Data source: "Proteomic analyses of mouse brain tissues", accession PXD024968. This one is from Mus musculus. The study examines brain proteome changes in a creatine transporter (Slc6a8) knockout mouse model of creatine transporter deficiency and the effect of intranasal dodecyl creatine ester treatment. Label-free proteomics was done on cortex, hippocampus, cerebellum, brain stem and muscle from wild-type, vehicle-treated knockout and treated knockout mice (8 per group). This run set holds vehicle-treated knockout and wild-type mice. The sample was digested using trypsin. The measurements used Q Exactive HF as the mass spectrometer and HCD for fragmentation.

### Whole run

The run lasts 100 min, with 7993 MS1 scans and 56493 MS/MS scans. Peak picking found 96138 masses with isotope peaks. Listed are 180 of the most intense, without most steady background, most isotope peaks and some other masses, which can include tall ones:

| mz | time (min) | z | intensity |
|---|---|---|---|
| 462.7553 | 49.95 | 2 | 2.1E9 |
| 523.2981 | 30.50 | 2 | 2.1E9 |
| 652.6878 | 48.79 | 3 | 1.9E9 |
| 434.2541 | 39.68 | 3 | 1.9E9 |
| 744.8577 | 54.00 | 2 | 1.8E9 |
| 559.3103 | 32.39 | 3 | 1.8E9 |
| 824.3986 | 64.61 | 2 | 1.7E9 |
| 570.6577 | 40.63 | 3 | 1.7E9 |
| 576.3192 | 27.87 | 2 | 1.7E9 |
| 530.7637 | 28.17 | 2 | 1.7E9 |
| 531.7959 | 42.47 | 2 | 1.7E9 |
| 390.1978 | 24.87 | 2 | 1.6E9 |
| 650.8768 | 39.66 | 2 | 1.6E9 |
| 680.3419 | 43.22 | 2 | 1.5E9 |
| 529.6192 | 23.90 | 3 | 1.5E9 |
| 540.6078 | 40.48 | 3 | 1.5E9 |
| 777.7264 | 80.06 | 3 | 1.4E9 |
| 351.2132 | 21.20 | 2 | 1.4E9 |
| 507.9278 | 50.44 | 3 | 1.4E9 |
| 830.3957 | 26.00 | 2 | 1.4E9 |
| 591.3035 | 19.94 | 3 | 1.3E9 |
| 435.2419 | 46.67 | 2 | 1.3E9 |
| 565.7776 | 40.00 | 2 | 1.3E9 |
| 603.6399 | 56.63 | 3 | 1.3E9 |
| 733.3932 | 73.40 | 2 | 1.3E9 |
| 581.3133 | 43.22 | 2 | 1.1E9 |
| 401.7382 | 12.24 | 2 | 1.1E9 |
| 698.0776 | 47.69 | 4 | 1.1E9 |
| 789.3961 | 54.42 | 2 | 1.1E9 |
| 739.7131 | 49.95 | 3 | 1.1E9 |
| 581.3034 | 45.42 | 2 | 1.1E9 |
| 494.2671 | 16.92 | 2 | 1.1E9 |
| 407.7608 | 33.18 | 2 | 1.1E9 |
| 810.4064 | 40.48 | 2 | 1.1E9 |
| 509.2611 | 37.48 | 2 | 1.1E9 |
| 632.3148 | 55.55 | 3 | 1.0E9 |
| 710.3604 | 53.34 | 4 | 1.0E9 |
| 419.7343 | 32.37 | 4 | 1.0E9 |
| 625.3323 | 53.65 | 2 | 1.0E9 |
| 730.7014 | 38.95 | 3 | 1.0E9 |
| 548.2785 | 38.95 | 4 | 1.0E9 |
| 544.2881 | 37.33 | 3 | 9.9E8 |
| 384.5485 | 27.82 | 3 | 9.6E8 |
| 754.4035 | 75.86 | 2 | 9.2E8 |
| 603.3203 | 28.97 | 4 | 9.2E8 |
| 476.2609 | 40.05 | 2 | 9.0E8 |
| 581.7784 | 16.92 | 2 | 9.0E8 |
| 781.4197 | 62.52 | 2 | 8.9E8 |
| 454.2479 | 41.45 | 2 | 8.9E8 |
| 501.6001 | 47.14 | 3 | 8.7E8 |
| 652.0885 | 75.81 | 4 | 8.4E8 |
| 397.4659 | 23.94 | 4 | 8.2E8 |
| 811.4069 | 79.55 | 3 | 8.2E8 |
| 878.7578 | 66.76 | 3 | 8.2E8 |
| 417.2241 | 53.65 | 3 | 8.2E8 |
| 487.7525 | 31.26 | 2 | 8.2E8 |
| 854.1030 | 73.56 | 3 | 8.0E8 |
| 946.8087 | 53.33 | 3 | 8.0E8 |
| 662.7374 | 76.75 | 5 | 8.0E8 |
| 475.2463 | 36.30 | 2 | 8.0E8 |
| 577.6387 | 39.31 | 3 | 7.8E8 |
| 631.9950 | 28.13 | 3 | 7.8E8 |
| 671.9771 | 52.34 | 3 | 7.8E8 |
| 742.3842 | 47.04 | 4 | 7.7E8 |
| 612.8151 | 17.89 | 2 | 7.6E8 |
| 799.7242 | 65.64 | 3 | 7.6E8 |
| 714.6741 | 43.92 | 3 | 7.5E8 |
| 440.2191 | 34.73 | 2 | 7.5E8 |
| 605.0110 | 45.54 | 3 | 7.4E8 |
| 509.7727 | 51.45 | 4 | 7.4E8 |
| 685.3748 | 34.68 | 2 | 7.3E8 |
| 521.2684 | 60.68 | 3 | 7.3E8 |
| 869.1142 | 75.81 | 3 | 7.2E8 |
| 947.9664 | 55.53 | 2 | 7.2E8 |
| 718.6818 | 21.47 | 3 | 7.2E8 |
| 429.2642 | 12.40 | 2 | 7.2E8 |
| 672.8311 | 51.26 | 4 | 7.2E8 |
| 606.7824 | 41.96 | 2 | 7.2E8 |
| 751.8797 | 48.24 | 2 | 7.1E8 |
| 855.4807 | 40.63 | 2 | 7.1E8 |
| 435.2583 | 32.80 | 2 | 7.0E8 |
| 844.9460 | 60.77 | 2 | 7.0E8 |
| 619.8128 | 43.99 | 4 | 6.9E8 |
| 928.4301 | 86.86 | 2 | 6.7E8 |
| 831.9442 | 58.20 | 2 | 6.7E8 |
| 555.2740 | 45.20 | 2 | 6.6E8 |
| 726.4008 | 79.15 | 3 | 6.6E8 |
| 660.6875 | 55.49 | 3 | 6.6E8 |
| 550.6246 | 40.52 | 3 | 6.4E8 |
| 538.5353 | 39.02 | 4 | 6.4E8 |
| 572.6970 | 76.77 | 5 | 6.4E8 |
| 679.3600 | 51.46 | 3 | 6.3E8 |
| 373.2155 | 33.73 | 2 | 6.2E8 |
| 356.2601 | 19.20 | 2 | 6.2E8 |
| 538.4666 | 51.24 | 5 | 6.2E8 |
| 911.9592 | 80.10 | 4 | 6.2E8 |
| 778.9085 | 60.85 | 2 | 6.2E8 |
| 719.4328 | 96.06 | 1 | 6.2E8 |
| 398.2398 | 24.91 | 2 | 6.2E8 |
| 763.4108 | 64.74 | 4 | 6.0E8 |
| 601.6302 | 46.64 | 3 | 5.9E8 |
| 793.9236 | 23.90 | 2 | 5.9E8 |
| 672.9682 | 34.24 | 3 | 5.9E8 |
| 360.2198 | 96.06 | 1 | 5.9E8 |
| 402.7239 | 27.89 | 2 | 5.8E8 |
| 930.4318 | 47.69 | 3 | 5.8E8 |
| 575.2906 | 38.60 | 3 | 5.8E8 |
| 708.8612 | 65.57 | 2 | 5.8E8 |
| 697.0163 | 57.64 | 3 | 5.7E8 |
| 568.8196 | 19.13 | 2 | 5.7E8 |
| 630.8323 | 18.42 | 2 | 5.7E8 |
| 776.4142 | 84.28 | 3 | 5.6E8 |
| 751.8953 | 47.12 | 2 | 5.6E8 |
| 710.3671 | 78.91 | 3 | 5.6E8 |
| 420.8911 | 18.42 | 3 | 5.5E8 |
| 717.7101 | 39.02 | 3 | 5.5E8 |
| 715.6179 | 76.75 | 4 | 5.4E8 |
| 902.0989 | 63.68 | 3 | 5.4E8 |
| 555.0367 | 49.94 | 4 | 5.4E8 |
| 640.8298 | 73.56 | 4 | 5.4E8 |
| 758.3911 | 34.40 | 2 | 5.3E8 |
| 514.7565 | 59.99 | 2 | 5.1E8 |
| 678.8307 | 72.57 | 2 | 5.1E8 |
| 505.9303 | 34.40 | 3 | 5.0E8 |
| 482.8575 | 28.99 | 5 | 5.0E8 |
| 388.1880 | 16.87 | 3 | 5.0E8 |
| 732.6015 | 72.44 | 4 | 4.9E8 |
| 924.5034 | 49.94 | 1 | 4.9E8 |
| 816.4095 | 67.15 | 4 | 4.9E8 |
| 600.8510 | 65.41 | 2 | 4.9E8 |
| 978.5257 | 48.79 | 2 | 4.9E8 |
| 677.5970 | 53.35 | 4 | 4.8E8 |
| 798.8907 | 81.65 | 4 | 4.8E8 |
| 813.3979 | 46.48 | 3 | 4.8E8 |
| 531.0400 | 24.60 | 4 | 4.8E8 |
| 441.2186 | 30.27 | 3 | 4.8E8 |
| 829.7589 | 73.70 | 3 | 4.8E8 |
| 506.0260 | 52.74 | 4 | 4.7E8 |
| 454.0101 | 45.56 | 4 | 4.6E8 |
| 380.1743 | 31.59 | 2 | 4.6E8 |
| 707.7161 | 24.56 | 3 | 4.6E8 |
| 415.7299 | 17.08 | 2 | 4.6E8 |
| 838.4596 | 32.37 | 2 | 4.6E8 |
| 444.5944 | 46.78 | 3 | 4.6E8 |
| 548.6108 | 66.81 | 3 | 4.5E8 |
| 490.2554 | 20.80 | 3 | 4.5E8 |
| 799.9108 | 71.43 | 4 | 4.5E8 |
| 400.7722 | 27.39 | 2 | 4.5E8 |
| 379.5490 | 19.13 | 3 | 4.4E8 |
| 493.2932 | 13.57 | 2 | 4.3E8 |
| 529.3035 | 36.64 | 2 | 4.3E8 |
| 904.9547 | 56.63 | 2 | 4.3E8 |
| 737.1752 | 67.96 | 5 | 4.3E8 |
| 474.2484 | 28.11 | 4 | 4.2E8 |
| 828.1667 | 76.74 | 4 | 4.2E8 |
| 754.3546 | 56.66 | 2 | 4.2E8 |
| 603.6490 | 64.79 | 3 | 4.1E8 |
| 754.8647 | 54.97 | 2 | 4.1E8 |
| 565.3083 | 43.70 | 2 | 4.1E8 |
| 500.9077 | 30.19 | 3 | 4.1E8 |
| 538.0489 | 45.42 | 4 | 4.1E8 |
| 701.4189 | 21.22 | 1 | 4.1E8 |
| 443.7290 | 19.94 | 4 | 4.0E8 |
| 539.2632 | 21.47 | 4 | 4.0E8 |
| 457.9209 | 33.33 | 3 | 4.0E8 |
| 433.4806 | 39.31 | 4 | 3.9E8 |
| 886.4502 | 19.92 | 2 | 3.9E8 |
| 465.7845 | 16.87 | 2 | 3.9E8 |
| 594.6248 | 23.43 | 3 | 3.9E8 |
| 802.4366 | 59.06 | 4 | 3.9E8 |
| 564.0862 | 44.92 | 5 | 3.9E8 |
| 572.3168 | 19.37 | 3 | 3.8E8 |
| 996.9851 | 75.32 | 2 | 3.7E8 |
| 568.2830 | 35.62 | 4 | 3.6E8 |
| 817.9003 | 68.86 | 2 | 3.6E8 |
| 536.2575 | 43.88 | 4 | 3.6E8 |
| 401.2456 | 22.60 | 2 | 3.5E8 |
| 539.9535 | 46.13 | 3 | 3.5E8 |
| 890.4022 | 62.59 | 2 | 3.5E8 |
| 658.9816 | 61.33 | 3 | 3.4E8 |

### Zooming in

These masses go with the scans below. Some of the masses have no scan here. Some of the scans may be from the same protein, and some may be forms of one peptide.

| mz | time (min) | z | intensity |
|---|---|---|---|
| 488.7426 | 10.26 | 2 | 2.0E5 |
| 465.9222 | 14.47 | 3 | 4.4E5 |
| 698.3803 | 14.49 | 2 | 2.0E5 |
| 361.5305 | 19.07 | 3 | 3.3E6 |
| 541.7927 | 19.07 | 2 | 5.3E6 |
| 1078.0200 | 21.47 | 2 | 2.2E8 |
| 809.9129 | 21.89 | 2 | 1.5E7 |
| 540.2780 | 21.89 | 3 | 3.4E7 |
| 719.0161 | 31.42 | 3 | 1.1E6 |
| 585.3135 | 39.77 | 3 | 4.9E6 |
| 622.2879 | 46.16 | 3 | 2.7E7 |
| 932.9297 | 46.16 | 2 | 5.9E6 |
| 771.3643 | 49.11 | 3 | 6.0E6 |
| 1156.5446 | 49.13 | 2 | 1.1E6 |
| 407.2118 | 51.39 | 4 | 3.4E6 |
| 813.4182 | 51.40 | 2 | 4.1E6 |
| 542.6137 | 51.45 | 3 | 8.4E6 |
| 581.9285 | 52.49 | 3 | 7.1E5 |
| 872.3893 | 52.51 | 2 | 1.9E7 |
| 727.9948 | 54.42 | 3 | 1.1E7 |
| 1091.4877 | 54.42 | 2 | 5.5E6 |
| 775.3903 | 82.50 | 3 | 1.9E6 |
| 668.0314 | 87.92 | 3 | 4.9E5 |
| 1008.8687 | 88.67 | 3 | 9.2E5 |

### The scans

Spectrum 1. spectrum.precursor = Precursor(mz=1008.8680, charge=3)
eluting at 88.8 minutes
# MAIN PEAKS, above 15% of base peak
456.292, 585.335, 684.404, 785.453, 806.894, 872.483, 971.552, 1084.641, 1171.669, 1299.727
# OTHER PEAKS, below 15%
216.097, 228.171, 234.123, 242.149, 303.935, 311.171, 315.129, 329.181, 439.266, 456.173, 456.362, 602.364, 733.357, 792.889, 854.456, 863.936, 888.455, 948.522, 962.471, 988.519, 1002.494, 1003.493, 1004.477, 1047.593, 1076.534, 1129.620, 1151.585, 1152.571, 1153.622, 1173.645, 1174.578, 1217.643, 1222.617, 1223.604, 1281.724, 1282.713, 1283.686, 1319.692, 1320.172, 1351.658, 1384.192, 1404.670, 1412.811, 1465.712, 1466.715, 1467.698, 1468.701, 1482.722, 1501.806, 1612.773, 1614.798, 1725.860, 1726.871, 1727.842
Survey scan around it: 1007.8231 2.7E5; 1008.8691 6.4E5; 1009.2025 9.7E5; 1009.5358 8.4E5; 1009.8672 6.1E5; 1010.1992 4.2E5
Assigned peaks:
  216.097 int. QS
  228.171 b2
  242.149 int. IQ
  311.171 int. IQS-H2O
  315.129 int. AEN
  329.181 int. IQS
  439.266 y4-NH3
  456.292 y4
  585.335 y5
  602.364 b5
  684.404 y6
  733.357 b13++
  785.453 y7
  806.894 b14++
  872.483 y8
  962.471 b17-NH3++
  971.552 y9
  988.519 b9
  1084.641 y10
  1151.585 b10
  1171.669 y11
  1222.617 b11
  1281.724 y12-H2O
  1299.727 y12
  1351.658 b12
  1412.811 y13
  1465.712 b13
  1466.715 b13 M+1
  1612.773 b14
  1725.860 b15
  1726.871 b15 M+1
Proposed sequence: VKVFQSNANYAENFIQSIVSTVEPALR
ID confidence: 0.99

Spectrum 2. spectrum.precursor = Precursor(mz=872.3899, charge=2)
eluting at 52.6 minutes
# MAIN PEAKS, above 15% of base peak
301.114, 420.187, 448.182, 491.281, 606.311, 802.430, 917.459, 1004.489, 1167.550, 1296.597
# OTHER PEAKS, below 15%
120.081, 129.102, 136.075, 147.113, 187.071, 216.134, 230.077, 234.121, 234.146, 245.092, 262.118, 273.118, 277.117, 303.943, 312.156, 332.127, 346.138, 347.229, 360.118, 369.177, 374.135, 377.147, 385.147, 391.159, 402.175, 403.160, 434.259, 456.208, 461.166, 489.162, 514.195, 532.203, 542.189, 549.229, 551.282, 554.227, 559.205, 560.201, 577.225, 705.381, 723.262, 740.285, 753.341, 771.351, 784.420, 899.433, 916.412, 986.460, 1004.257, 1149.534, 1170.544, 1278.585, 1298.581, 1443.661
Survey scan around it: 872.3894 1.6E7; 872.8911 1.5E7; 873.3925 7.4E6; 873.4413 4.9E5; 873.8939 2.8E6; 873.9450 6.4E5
Assigned peaks:
  120.081 Imm-F
  129.102 y1-H2O
  136.075 Imm-Y
  147.113 y1
  187.071 b2
  216.134 y2-H2O
  230.077 int. DN
  234.121 int. NF-CO
  234.146 y2
  262.118 int. NF
  273.118 a3
  277.117 int. FE
  301.114 b3
  312.156 int. DPV
  347.229 y3
  369.177 int. PVDG
  377.147 int. DNF
  391.159 int. NFE
  420.187 a4
  434.259 y4
  448.182 b4
  456.208 int. PVDGS
  491.281 y5
  549.229 a5
  554.227 int. NFEY
  560.201 b5-NH3
  577.225 b5
  606.311 y6
  705.381 y7
  723.262 b6-NH3
  740.285 b6
  784.420 y8-H2O
  802.430 y8
  917.459 y9
  1004.489 y10
  1149.534 y11-H2O
  1167.550 y11
  1278.585 y12-H2O
  1296.597 y12
  1443.661 y13
Proposed sequence: ADNFEYSDPVDGSISK
ID confidence: 0.99

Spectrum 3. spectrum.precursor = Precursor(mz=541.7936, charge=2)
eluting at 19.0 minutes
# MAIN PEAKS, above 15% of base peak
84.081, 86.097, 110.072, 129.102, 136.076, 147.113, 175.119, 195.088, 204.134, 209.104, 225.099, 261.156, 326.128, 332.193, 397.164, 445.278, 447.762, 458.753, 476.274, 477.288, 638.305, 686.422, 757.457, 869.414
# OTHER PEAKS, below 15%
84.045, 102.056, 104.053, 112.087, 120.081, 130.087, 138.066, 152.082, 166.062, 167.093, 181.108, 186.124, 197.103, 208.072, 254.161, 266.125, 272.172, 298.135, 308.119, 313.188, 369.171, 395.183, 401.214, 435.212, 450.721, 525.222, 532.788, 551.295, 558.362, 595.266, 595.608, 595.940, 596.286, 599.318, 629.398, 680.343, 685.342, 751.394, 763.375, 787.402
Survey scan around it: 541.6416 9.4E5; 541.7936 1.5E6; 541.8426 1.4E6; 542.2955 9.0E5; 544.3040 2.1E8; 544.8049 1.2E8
Assigned peaks:
  84.081 Imm-K-NH3
  86.097 Imm-L/I
  104.053 Imm-M
  110.072 Imm-H
  129.102 y1-H2O
  130.087 y1-NH3
  147.113 y1
  167.093 int. GH-CO
  181.108 int. HA-CO
  186.124 y2-H2O
  195.088 int. GH
  204.134 y2
  209.104 int. HA
  261.156 y3
  266.125 int. GHA
  298.135 a3
  308.119 b3-H2O
  313.188 int. AGAI
  326.128 b3
  332.193 y4
  369.171 a4
  397.164 b4
  445.278 y5
  447.762 y10++
  476.274 y11++
  525.222 b6
  532.788 precursor-H2O++
  558.362 y6
  629.398 y7
  638.305 b7
  686.422 y8
  751.394 b8
  757.457 y9
Proposed sequence: MGHAGAIIAGGK
ID confidence: 0.99

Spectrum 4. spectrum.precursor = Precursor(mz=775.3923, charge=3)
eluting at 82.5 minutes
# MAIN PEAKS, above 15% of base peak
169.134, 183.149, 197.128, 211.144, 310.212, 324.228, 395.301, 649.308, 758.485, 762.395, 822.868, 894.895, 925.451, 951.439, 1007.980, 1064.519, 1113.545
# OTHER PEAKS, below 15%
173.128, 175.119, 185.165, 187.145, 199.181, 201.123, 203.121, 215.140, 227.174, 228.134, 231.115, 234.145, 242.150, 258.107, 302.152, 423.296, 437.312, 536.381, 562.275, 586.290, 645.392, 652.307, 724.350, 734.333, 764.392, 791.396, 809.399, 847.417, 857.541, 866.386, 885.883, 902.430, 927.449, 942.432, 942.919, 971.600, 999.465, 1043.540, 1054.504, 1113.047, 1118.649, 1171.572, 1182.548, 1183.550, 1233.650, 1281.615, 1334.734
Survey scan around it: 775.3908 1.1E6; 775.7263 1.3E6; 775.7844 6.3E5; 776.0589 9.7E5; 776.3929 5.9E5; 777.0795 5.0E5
Assigned peaks:
  169.134 a2
  173.128 int. LS-CO
  175.119 y1
  183.149 int. PL-CO
  197.128 b2
  199.181 int. LI-CO
  201.123 int. LS
  211.144 int. PL
  227.174 int. LI
  228.134 int. VQ
  258.107 int. QE
  310.212 b3
  324.228 int. PLI
  395.301 a4
  423.296 b4
  437.312 int. PLIL
  536.381 b5
  562.275 y4
  649.308 y5
  762.395 y6
  822.868 y13++
  866.386 y14++
  885.883 y15-H2O++
  894.895 y15++
  925.451 y7
  942.432 y16-H2O++
  942.919 y16-NH3++
  951.439 y16++
  999.465 y17-NH3++
  1007.980 y17++
  1043.540 b10
  1054.504 y8
  1064.519 y18++
  1113.047 y19++
  1113.545 y19++ M+1
  1182.548 y9
  1183.550 y9 M+1
  1281.615 y10
Proposed sequence: VPLILGSPEDVQEYLSC(+57.02)VQR with a sodium ion in place of a proton (+21.982 Da); the site is not settled
ID confidence: 0.90

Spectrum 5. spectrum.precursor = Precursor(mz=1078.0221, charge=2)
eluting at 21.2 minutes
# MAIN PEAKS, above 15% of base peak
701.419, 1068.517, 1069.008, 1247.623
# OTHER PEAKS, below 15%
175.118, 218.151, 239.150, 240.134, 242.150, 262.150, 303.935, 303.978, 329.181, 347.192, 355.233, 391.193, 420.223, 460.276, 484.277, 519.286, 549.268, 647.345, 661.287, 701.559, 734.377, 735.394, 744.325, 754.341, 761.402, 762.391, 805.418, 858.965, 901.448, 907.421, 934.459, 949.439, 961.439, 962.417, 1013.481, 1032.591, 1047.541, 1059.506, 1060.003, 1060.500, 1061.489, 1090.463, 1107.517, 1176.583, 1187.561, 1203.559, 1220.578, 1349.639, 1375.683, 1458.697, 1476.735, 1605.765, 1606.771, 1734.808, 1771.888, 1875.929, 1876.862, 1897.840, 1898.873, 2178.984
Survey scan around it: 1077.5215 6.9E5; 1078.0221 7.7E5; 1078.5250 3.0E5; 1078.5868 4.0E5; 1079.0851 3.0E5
Assigned peaks:
  175.118 y1
  239.150 b2-H2O
  240.134 b2-NH3
  262.150 y2
  391.193 y3
  420.223 b3
  519.286 y4
  549.268 b4
  647.345 y5
  661.287 b5-NH3
  734.377 y6
  754.341 b13++
  805.418 y7
  907.421 b7
  934.459 y8
  949.439 y16++
  961.439 b8-NH3
  1013.481 y17++
  1047.541 y9
  1068.517 precursor-H2O++
  1069.008 precursor-NH3++
  1090.463 b9-NH3
  1176.583 y10
  1203.559 b10-NH3
  1220.578 b10
  1247.623 y11
  1349.639 b11
  1375.683 y12
  1458.697 y13-H2O
  1476.735 y13
  1605.765 y14
  1606.771 y14 M+1
  1734.808 y15
Proposed sequence: QKYEETQAELEASQKESR at M+1
ID confidence: 0.90

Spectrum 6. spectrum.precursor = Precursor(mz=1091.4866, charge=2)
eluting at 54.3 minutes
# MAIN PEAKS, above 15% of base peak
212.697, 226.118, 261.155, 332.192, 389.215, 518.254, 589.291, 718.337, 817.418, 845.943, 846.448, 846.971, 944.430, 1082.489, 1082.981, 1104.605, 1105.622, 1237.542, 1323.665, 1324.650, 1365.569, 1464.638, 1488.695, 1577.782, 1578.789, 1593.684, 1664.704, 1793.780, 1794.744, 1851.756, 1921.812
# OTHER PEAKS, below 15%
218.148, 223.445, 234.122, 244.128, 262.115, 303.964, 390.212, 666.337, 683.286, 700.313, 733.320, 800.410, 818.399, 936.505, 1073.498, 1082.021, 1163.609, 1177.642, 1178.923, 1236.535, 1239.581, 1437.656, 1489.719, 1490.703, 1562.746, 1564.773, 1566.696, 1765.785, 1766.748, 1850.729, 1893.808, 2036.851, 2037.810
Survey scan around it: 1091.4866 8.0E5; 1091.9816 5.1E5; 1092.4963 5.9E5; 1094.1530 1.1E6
Assigned peaks:
  234.122 a2
  244.128 y2-NH3
  261.155 y2
  262.115 b2
  332.192 y3
  389.215 y4
  518.254 y5
  589.291 y6
  666.337 b5
  683.286 b10++
  700.313 y7-H2O
  718.337 y7
  817.418 y8
  944.430 b7
  1082.489 precursor-H2O++
  1082.981 precursor-NH3++
  1236.535 b9
  1237.542 b9 M+1
  1365.569 b10
  1464.638 b11
  1593.684 b12
  1664.704 b13
  1793.780 b14
  1921.812 b16
Proposed sequence: NFFTRYDYEEVEAEGANK
ID confidence: 0.99

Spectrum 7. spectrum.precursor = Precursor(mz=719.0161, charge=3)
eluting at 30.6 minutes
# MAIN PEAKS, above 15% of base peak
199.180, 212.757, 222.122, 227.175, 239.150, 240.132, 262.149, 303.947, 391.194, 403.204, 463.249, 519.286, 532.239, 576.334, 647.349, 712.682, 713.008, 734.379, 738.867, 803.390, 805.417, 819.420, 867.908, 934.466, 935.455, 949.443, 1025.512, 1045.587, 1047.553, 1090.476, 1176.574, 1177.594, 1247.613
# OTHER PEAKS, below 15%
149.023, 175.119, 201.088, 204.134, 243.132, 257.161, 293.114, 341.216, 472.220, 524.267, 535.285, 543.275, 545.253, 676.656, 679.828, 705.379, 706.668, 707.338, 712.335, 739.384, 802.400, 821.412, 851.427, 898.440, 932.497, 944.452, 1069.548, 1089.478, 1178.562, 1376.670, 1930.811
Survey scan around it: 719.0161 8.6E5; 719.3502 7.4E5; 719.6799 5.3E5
Assigned peaks:
  175.119 y1
  201.088 int. AE
  239.150 b2-H2O
  240.132 b2-NH3
  243.132 int. EL
  257.161 b2
  262.149 y2
  293.114 int. YE
  391.194 y3
  403.204 y7++
  519.286 y4
  524.267 y9++
  532.239 b4-NH3
  545.253 b9-H2O++
  647.349 y5
  679.828 y12-NH3++
  712.682 precursor-H2O+++
  713.008 precursor-NH3+++
  734.379 y6
  738.867 y13++
  803.390 y14++
  805.417 y7
  867.908 y15++
  934.466 y8
  949.443 y16++
  1047.553 y9
  1089.478 b9-H2O
  1090.476 b9-NH3
  1176.574 y10
  1247.613 y11
Proposed sequence: QKYEETQAELEASQKESR at M+1
ID confidence: 0.90

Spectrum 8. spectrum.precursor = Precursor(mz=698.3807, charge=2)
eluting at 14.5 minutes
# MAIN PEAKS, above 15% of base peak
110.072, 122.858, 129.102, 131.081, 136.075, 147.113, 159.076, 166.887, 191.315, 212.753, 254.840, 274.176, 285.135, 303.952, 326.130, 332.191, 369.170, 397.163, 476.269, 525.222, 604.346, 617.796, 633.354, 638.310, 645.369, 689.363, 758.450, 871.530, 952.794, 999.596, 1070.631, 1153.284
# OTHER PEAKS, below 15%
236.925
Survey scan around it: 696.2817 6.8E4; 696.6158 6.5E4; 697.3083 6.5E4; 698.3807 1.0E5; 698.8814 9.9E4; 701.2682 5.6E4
Relative to scan 3, the neutral mass is about 313.17 Da heavier. Recurring here: scan 3's b3, b4, b6, b7 and y1. Moved by the same mass: scan 3's y4 to 645.369 (y8 here), y5 to 758.450 (y9 here), y6 to 871.530 (y10 here), y8 to 999.596 (y12 here), y9 to 1070.631 (y13 here).
Assigned peaks:
  110.072 Imm-H
  129.102 y1-H2O
  147.113 y1
  326.130 b3
  332.191 y4
  369.170 a4
  397.163 b4
  525.222 b6
  604.346 y14++
  638.310 b7
  645.369 y8
  689.363 precursor-H2O++
  758.450 y9
  871.530 y10
  999.596 y12
  1070.631 y13
Proposed sequence: MGHAGAIIAGGKGGAK
ID confidence: 0.99

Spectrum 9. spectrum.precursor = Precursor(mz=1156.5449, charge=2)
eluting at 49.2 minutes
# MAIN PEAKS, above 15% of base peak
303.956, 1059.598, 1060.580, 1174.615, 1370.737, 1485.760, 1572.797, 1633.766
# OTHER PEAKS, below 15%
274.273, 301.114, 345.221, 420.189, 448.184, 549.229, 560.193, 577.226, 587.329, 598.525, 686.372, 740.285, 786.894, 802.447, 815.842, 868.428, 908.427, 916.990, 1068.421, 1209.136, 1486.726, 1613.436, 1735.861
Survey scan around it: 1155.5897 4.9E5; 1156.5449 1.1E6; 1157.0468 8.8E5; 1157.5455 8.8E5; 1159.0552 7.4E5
Relative to scan 2, this peptide measures about 568.31 Da heavier. Recurring here: scan 2's b3, b4, b5 and b6. Shifted by that mass: that scan's y2 to 802.447 (y7 here), y5 to 1059.598 (y10 here), y6 to 1174.615 (y11 here), y8 to 1370.737 (y13 here), y9 to 1485.760 (y14 here).
Assigned peaks:
  301.114 b3
  345.221 y3
  420.189 a4
  448.184 b4
  549.229 a5
  560.193 b5-NH3
  577.226 b5
  587.329 y5
  740.285 b6
  786.894 y15++
  802.447 y7
  868.428 y16++
  1059.598 y10
  1174.615 y11
  1370.737 y13
  1485.760 y14
  1572.797 y15
  1735.861 y16
Proposed sequence: ADNFEYSDPVDGSISKNQGLR
ID confidence: 0.99

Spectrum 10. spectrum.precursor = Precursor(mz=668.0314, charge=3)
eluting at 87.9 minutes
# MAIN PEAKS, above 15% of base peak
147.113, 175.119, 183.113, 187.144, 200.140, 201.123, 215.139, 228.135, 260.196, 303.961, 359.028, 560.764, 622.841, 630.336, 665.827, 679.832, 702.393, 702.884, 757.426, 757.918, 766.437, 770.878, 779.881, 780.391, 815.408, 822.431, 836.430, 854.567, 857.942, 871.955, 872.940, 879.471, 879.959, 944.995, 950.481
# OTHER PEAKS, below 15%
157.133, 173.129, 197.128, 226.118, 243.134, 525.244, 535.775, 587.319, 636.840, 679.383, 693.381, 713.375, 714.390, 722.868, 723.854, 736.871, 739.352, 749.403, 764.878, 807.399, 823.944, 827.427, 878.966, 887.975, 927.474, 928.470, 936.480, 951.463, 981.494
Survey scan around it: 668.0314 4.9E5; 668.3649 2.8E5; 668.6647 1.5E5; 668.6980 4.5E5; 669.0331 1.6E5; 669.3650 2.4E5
Assigned peaks:
  147.113 y1
  200.140 a2
  228.135 b2
  260.196 y2
  630.336 y17+++
  823.944 y15++
  854.567 y8
  878.966 y16-H2O++
  879.471 y16-NH3++
  887.975 y16++
  936.480 y17-NH3++
  944.995 y17++
Proposed sequence: INQDPQVMLAPLISIALK with a potassium ion in place of a proton (+37.956 Da) (unlocalised)
ID confidence: 0.20
Close rivals: IMIKGGVWRNTEDEILK, probability 0.15; another sequence or form, probability 0.65

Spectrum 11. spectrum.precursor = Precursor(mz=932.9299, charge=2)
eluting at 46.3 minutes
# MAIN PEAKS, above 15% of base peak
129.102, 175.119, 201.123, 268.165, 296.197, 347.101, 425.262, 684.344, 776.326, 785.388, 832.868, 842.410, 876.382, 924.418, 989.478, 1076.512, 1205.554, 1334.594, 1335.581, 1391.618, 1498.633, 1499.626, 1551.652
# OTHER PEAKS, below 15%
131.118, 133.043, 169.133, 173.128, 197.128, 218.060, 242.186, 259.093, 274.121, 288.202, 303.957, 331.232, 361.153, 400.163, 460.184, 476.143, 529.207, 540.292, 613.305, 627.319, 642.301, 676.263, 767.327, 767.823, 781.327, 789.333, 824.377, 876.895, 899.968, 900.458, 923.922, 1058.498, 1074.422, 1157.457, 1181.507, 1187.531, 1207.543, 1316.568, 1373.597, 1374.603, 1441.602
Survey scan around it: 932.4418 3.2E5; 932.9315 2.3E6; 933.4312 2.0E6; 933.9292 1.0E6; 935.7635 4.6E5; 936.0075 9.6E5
Assigned peaks:
  133.043 Imm-C(cam)
  173.128 a2
  175.119 y1
  201.123 b2
  218.060 int. C(+57.02)G
  259.093 int. EE
  274.121 int. LC(+57.02)
  288.202 y2
  296.197 b3-H2O
  347.101 int. C(+57.02)GE
  361.153 int. SLC(+57.02)
  425.262 y3
  460.184 int. LC(+57.02)GE
  476.143 int. C(+57.02)GEE
  540.292 y4
  627.319 y5
  684.344 y6
  767.327 y14-H2O++
  767.823 y14-H2O++ M+1
  776.326 y14++
  785.388 y7
  832.868 y15++
  842.410 y8
  876.382 b8
  923.922 precursor-H2O++
  924.418 precursor-NH3++
  989.478 y9
  1058.498 y10-H2O
  1076.512 y10
  1181.507 b11
  1205.554 y11
  1334.594 y12
  1373.597 y13-H2O
  1374.603 y13-NH3
  1391.618 y13
  1551.652 y14
Proposed sequence: LSLC(+57.02)GEESFGTGSDHIR
ID confidence: 0.99

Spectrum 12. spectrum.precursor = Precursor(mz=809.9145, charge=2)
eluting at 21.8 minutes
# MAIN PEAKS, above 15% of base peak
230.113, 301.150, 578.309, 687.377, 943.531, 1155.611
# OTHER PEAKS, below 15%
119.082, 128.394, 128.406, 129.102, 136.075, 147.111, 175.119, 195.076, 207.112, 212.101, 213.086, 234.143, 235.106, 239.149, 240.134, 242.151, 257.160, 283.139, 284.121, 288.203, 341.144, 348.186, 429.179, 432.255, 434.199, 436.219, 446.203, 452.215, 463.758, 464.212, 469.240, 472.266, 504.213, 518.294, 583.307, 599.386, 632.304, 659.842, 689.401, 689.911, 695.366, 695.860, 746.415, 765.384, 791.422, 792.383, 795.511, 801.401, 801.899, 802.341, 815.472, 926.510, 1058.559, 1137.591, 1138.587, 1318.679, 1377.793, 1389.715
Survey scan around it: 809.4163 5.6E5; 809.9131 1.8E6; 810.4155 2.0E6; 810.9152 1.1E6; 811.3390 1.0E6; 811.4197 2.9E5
Assigned peaks:
  136.075 Imm-Y
  175.119 y1
  207.112 int. AY-CO
  212.101 b2-H2O
  213.086 b2-NH3
  230.113 b2
  235.106 int. AY
  257.160 int. QK
  283.139 b3-H2O
  284.121 b3-NH3
  288.203 y2
  301.150 b3
  341.144 int. PDQ
  432.255 y4
  436.219 a4
  446.203 b4-H2O
  463.758 y9-NH3++
  464.212 b4
  469.240 int. PDQK
  472.266 y9++
  578.309 y11++
  659.842 y12++
  687.377 y7
  801.401 precursor-NH3++
  801.899 precursor-NH3++ M+1
  815.472 y8
  926.510 y9-NH3
  943.531 y9
  1058.559 y10
  1137.591 y11-H2O
  1138.587 y11-NH3
  1155.611 y11
  1318.679 y12
  1389.715 y13
Proposed sequence: TQAYPDQKPGTSGLR
ID confidence: 0.99

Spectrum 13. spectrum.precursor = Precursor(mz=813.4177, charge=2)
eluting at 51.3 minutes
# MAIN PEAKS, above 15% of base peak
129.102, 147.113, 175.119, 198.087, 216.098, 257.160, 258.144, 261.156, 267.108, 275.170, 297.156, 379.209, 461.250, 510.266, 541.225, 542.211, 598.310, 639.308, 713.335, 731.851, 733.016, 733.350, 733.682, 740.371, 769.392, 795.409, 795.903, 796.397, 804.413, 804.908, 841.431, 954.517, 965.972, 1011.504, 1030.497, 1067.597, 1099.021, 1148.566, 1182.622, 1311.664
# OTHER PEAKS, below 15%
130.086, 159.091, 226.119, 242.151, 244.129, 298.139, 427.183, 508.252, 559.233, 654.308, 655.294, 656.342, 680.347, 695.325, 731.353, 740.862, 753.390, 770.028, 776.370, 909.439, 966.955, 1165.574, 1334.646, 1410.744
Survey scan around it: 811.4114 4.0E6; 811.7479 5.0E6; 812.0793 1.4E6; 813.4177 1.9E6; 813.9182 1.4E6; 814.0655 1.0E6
Assigned peaks:
  129.102 y1-H2O
  130.086 y1-NH3
  147.113 y1
  159.091 Imm-W
  198.087 b2-H2O
  216.098 b2
  244.129 int. KD
  257.160 y2-H2O
  258.144 y2-NH3
  275.170 y2
  297.156 b3-H2O
  298.139 b3-NH3
  427.183 b4-NH3
  461.250 y3
  541.225 b5-H2O
  542.211 b5-NH3
  559.233 b5
  598.310 y4
  654.308 b6-H2O
  655.294 b6-NH3
  656.342 y10++
  695.325 y5-H2O
  713.335 y5
  731.353 b12-H2O++
  731.851 b12-NH3++
  740.371 b12++
  804.413 precursor-H2O++
  804.908 precursor-NH3++
  841.431 y6
  954.517 y7
  1011.504 b9-NH3
  1067.597 y8
  1148.566 b10-NH3
  1165.574 b10
  1182.622 y9
  1311.664 y10
  1334.646 b11-NH3
  1410.744 y11
Proposed sequence: QSVEDILKDHWQK
ID confidence: 0.99

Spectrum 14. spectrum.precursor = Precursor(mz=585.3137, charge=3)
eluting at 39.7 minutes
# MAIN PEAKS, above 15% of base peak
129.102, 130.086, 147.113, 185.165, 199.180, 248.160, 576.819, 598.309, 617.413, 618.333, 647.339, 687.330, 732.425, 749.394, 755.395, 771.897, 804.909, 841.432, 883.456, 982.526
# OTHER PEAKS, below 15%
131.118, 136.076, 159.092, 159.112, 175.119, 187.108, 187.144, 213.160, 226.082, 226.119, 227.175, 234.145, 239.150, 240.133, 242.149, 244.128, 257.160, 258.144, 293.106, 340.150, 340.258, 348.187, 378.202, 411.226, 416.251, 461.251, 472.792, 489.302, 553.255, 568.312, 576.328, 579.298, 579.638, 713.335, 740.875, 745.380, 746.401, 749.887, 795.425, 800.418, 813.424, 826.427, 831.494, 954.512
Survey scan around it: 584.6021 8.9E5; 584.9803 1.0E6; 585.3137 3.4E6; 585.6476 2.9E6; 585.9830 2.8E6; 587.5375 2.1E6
Compared with scan 13, this peptide measures about 128.10 Da heavier. Recurring here: that scan's y1, y3, y4, y5, y6 and y7. Shifted by that mass: that scan's b5 to 687.330 (b6 here).
Assigned peaks:
  129.102 y1-H2O
  130.086 y1-NH3
  147.113 y1
  159.092 Imm-W
  239.150 b2-H2O
  240.133 b2-NH3
  257.160 b2
  258.144 y2-NH3
  461.251 y3
  579.638 precursor-NH3+++
  598.309 y4
  647.339 b11++
  687.330 b6
  713.335 y5
  740.875 y12-NH3++
  749.394 y12++
  800.418 b7
  804.909 y13-NH3++
  813.424 y13++
  841.432 y6
  954.512 y7
Proposed sequence: KQSVEDILKDHWQK
ID confidence: 0.99

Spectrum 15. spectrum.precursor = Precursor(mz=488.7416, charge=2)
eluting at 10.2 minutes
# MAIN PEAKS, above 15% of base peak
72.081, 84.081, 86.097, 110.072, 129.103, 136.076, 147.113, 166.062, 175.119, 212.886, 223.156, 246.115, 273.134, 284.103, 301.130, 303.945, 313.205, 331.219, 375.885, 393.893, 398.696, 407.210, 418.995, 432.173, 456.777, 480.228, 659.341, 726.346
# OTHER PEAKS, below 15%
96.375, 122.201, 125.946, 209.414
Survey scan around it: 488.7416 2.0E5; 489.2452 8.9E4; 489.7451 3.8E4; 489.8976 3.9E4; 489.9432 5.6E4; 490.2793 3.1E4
Assigned peaks:
  72.081 Imm-V
  110.072 Imm-H
  136.076 Imm-Y
  175.119 y1
  273.134 a2
  301.130 b2
  331.219 y2
  398.696 y6-NH3++
  407.210 y6++
  432.173 b3
  480.228 precursor-NH3++
  659.341 y5-NH3
Proposed sequence: YHMVDRR
ID confidence: 0.98

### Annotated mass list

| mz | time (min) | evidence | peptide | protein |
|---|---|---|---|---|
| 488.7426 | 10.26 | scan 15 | YHMVDRR | Tgfbi |
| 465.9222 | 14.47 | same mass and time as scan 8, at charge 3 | MGHAGAIIAGGKGGAK | Suclg1 |
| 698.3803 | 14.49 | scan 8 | MGHAGAIIAGGKGGAK | Suclg1 |
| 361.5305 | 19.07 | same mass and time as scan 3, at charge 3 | MGHAGAIIAGGK | Suclg1 |
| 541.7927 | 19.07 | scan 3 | MGHAGAIIAGGK | Suclg1 |
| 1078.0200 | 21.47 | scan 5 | QKYEETQAELEASQKESR at M+1 | Myh4 |
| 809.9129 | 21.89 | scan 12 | TQAYPDQKPGTSGLR | Pgm1 |
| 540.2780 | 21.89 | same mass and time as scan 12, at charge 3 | TQAYPDQKPGTSGLR | Pgm1 |
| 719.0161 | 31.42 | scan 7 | QKYEETQAELEASQKESR at M+1 | Myh4 |
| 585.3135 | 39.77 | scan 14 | KQSVEDILKDHWQK | Pgm1 |
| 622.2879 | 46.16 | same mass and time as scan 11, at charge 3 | LSLC(+57.02)GEESFGTGSDHIR | Pgm1 |
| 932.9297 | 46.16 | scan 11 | LSLC(+57.02)GEESFGTGSDHIR | Pgm1 |
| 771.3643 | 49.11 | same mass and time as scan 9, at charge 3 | ADNFEYSDPVDGSISKNQGLR | Pgm1 |
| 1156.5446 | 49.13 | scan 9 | ADNFEYSDPVDGSISKNQGLR | Pgm1 |
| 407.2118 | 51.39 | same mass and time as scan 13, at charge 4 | QSVEDILKDHWQK | Pgm1 |
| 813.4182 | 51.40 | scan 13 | QSVEDILKDHWQK | Pgm1 |
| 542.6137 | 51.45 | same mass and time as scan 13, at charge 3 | QSVEDILKDHWQK | Pgm1 |
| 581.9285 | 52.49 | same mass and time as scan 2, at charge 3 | ADNFEYSDPVDGSISK | Pgm1 |
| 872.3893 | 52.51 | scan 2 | ADNFEYSDPVDGSISK | Pgm1 |
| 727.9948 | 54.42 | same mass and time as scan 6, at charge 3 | NFFTRYDYEEVEAEGANK | Pgm1 |
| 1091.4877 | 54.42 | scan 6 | NFFTRYDYEEVEAEGANK | Pgm1 |
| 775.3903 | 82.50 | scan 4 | VPLILGSPEDVQEYLSC(+57.02)VQR and a sodium ion in place of a proton (+21.982 Da), position not fixed by the fragments | Fbp2 |
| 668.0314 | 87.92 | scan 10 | INQDPQVMLAPLISIALK, carrying a potassium ion in place of a proton (+37.956 Da) at an undetermined site (only a guess) | Pgm1, if the peptide is right |
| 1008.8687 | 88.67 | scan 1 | VKVFQSNANYAENFIQSIVSTVEPALR | Pgm1 |

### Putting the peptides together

- Scans 1, 2, 6, 9, 11, 12, 13 and 14: 8 peptides of Phosphoglucomutase-1 (Pgm1, Q9D0F9). These scans cover residues 9-23, 26-52, 371-387, 406-419, 423-440 and 471-491 of its 562 residues. Scan 10 may belong here too.
- Scans 3 and 8: 2 peptides of Succinate--CoA ligase [ADP/GDP-forming] subunit alpha, mitochondrial (Suclg1, Q9WUM5). These scans cover residues 297-312 of its 346 residues.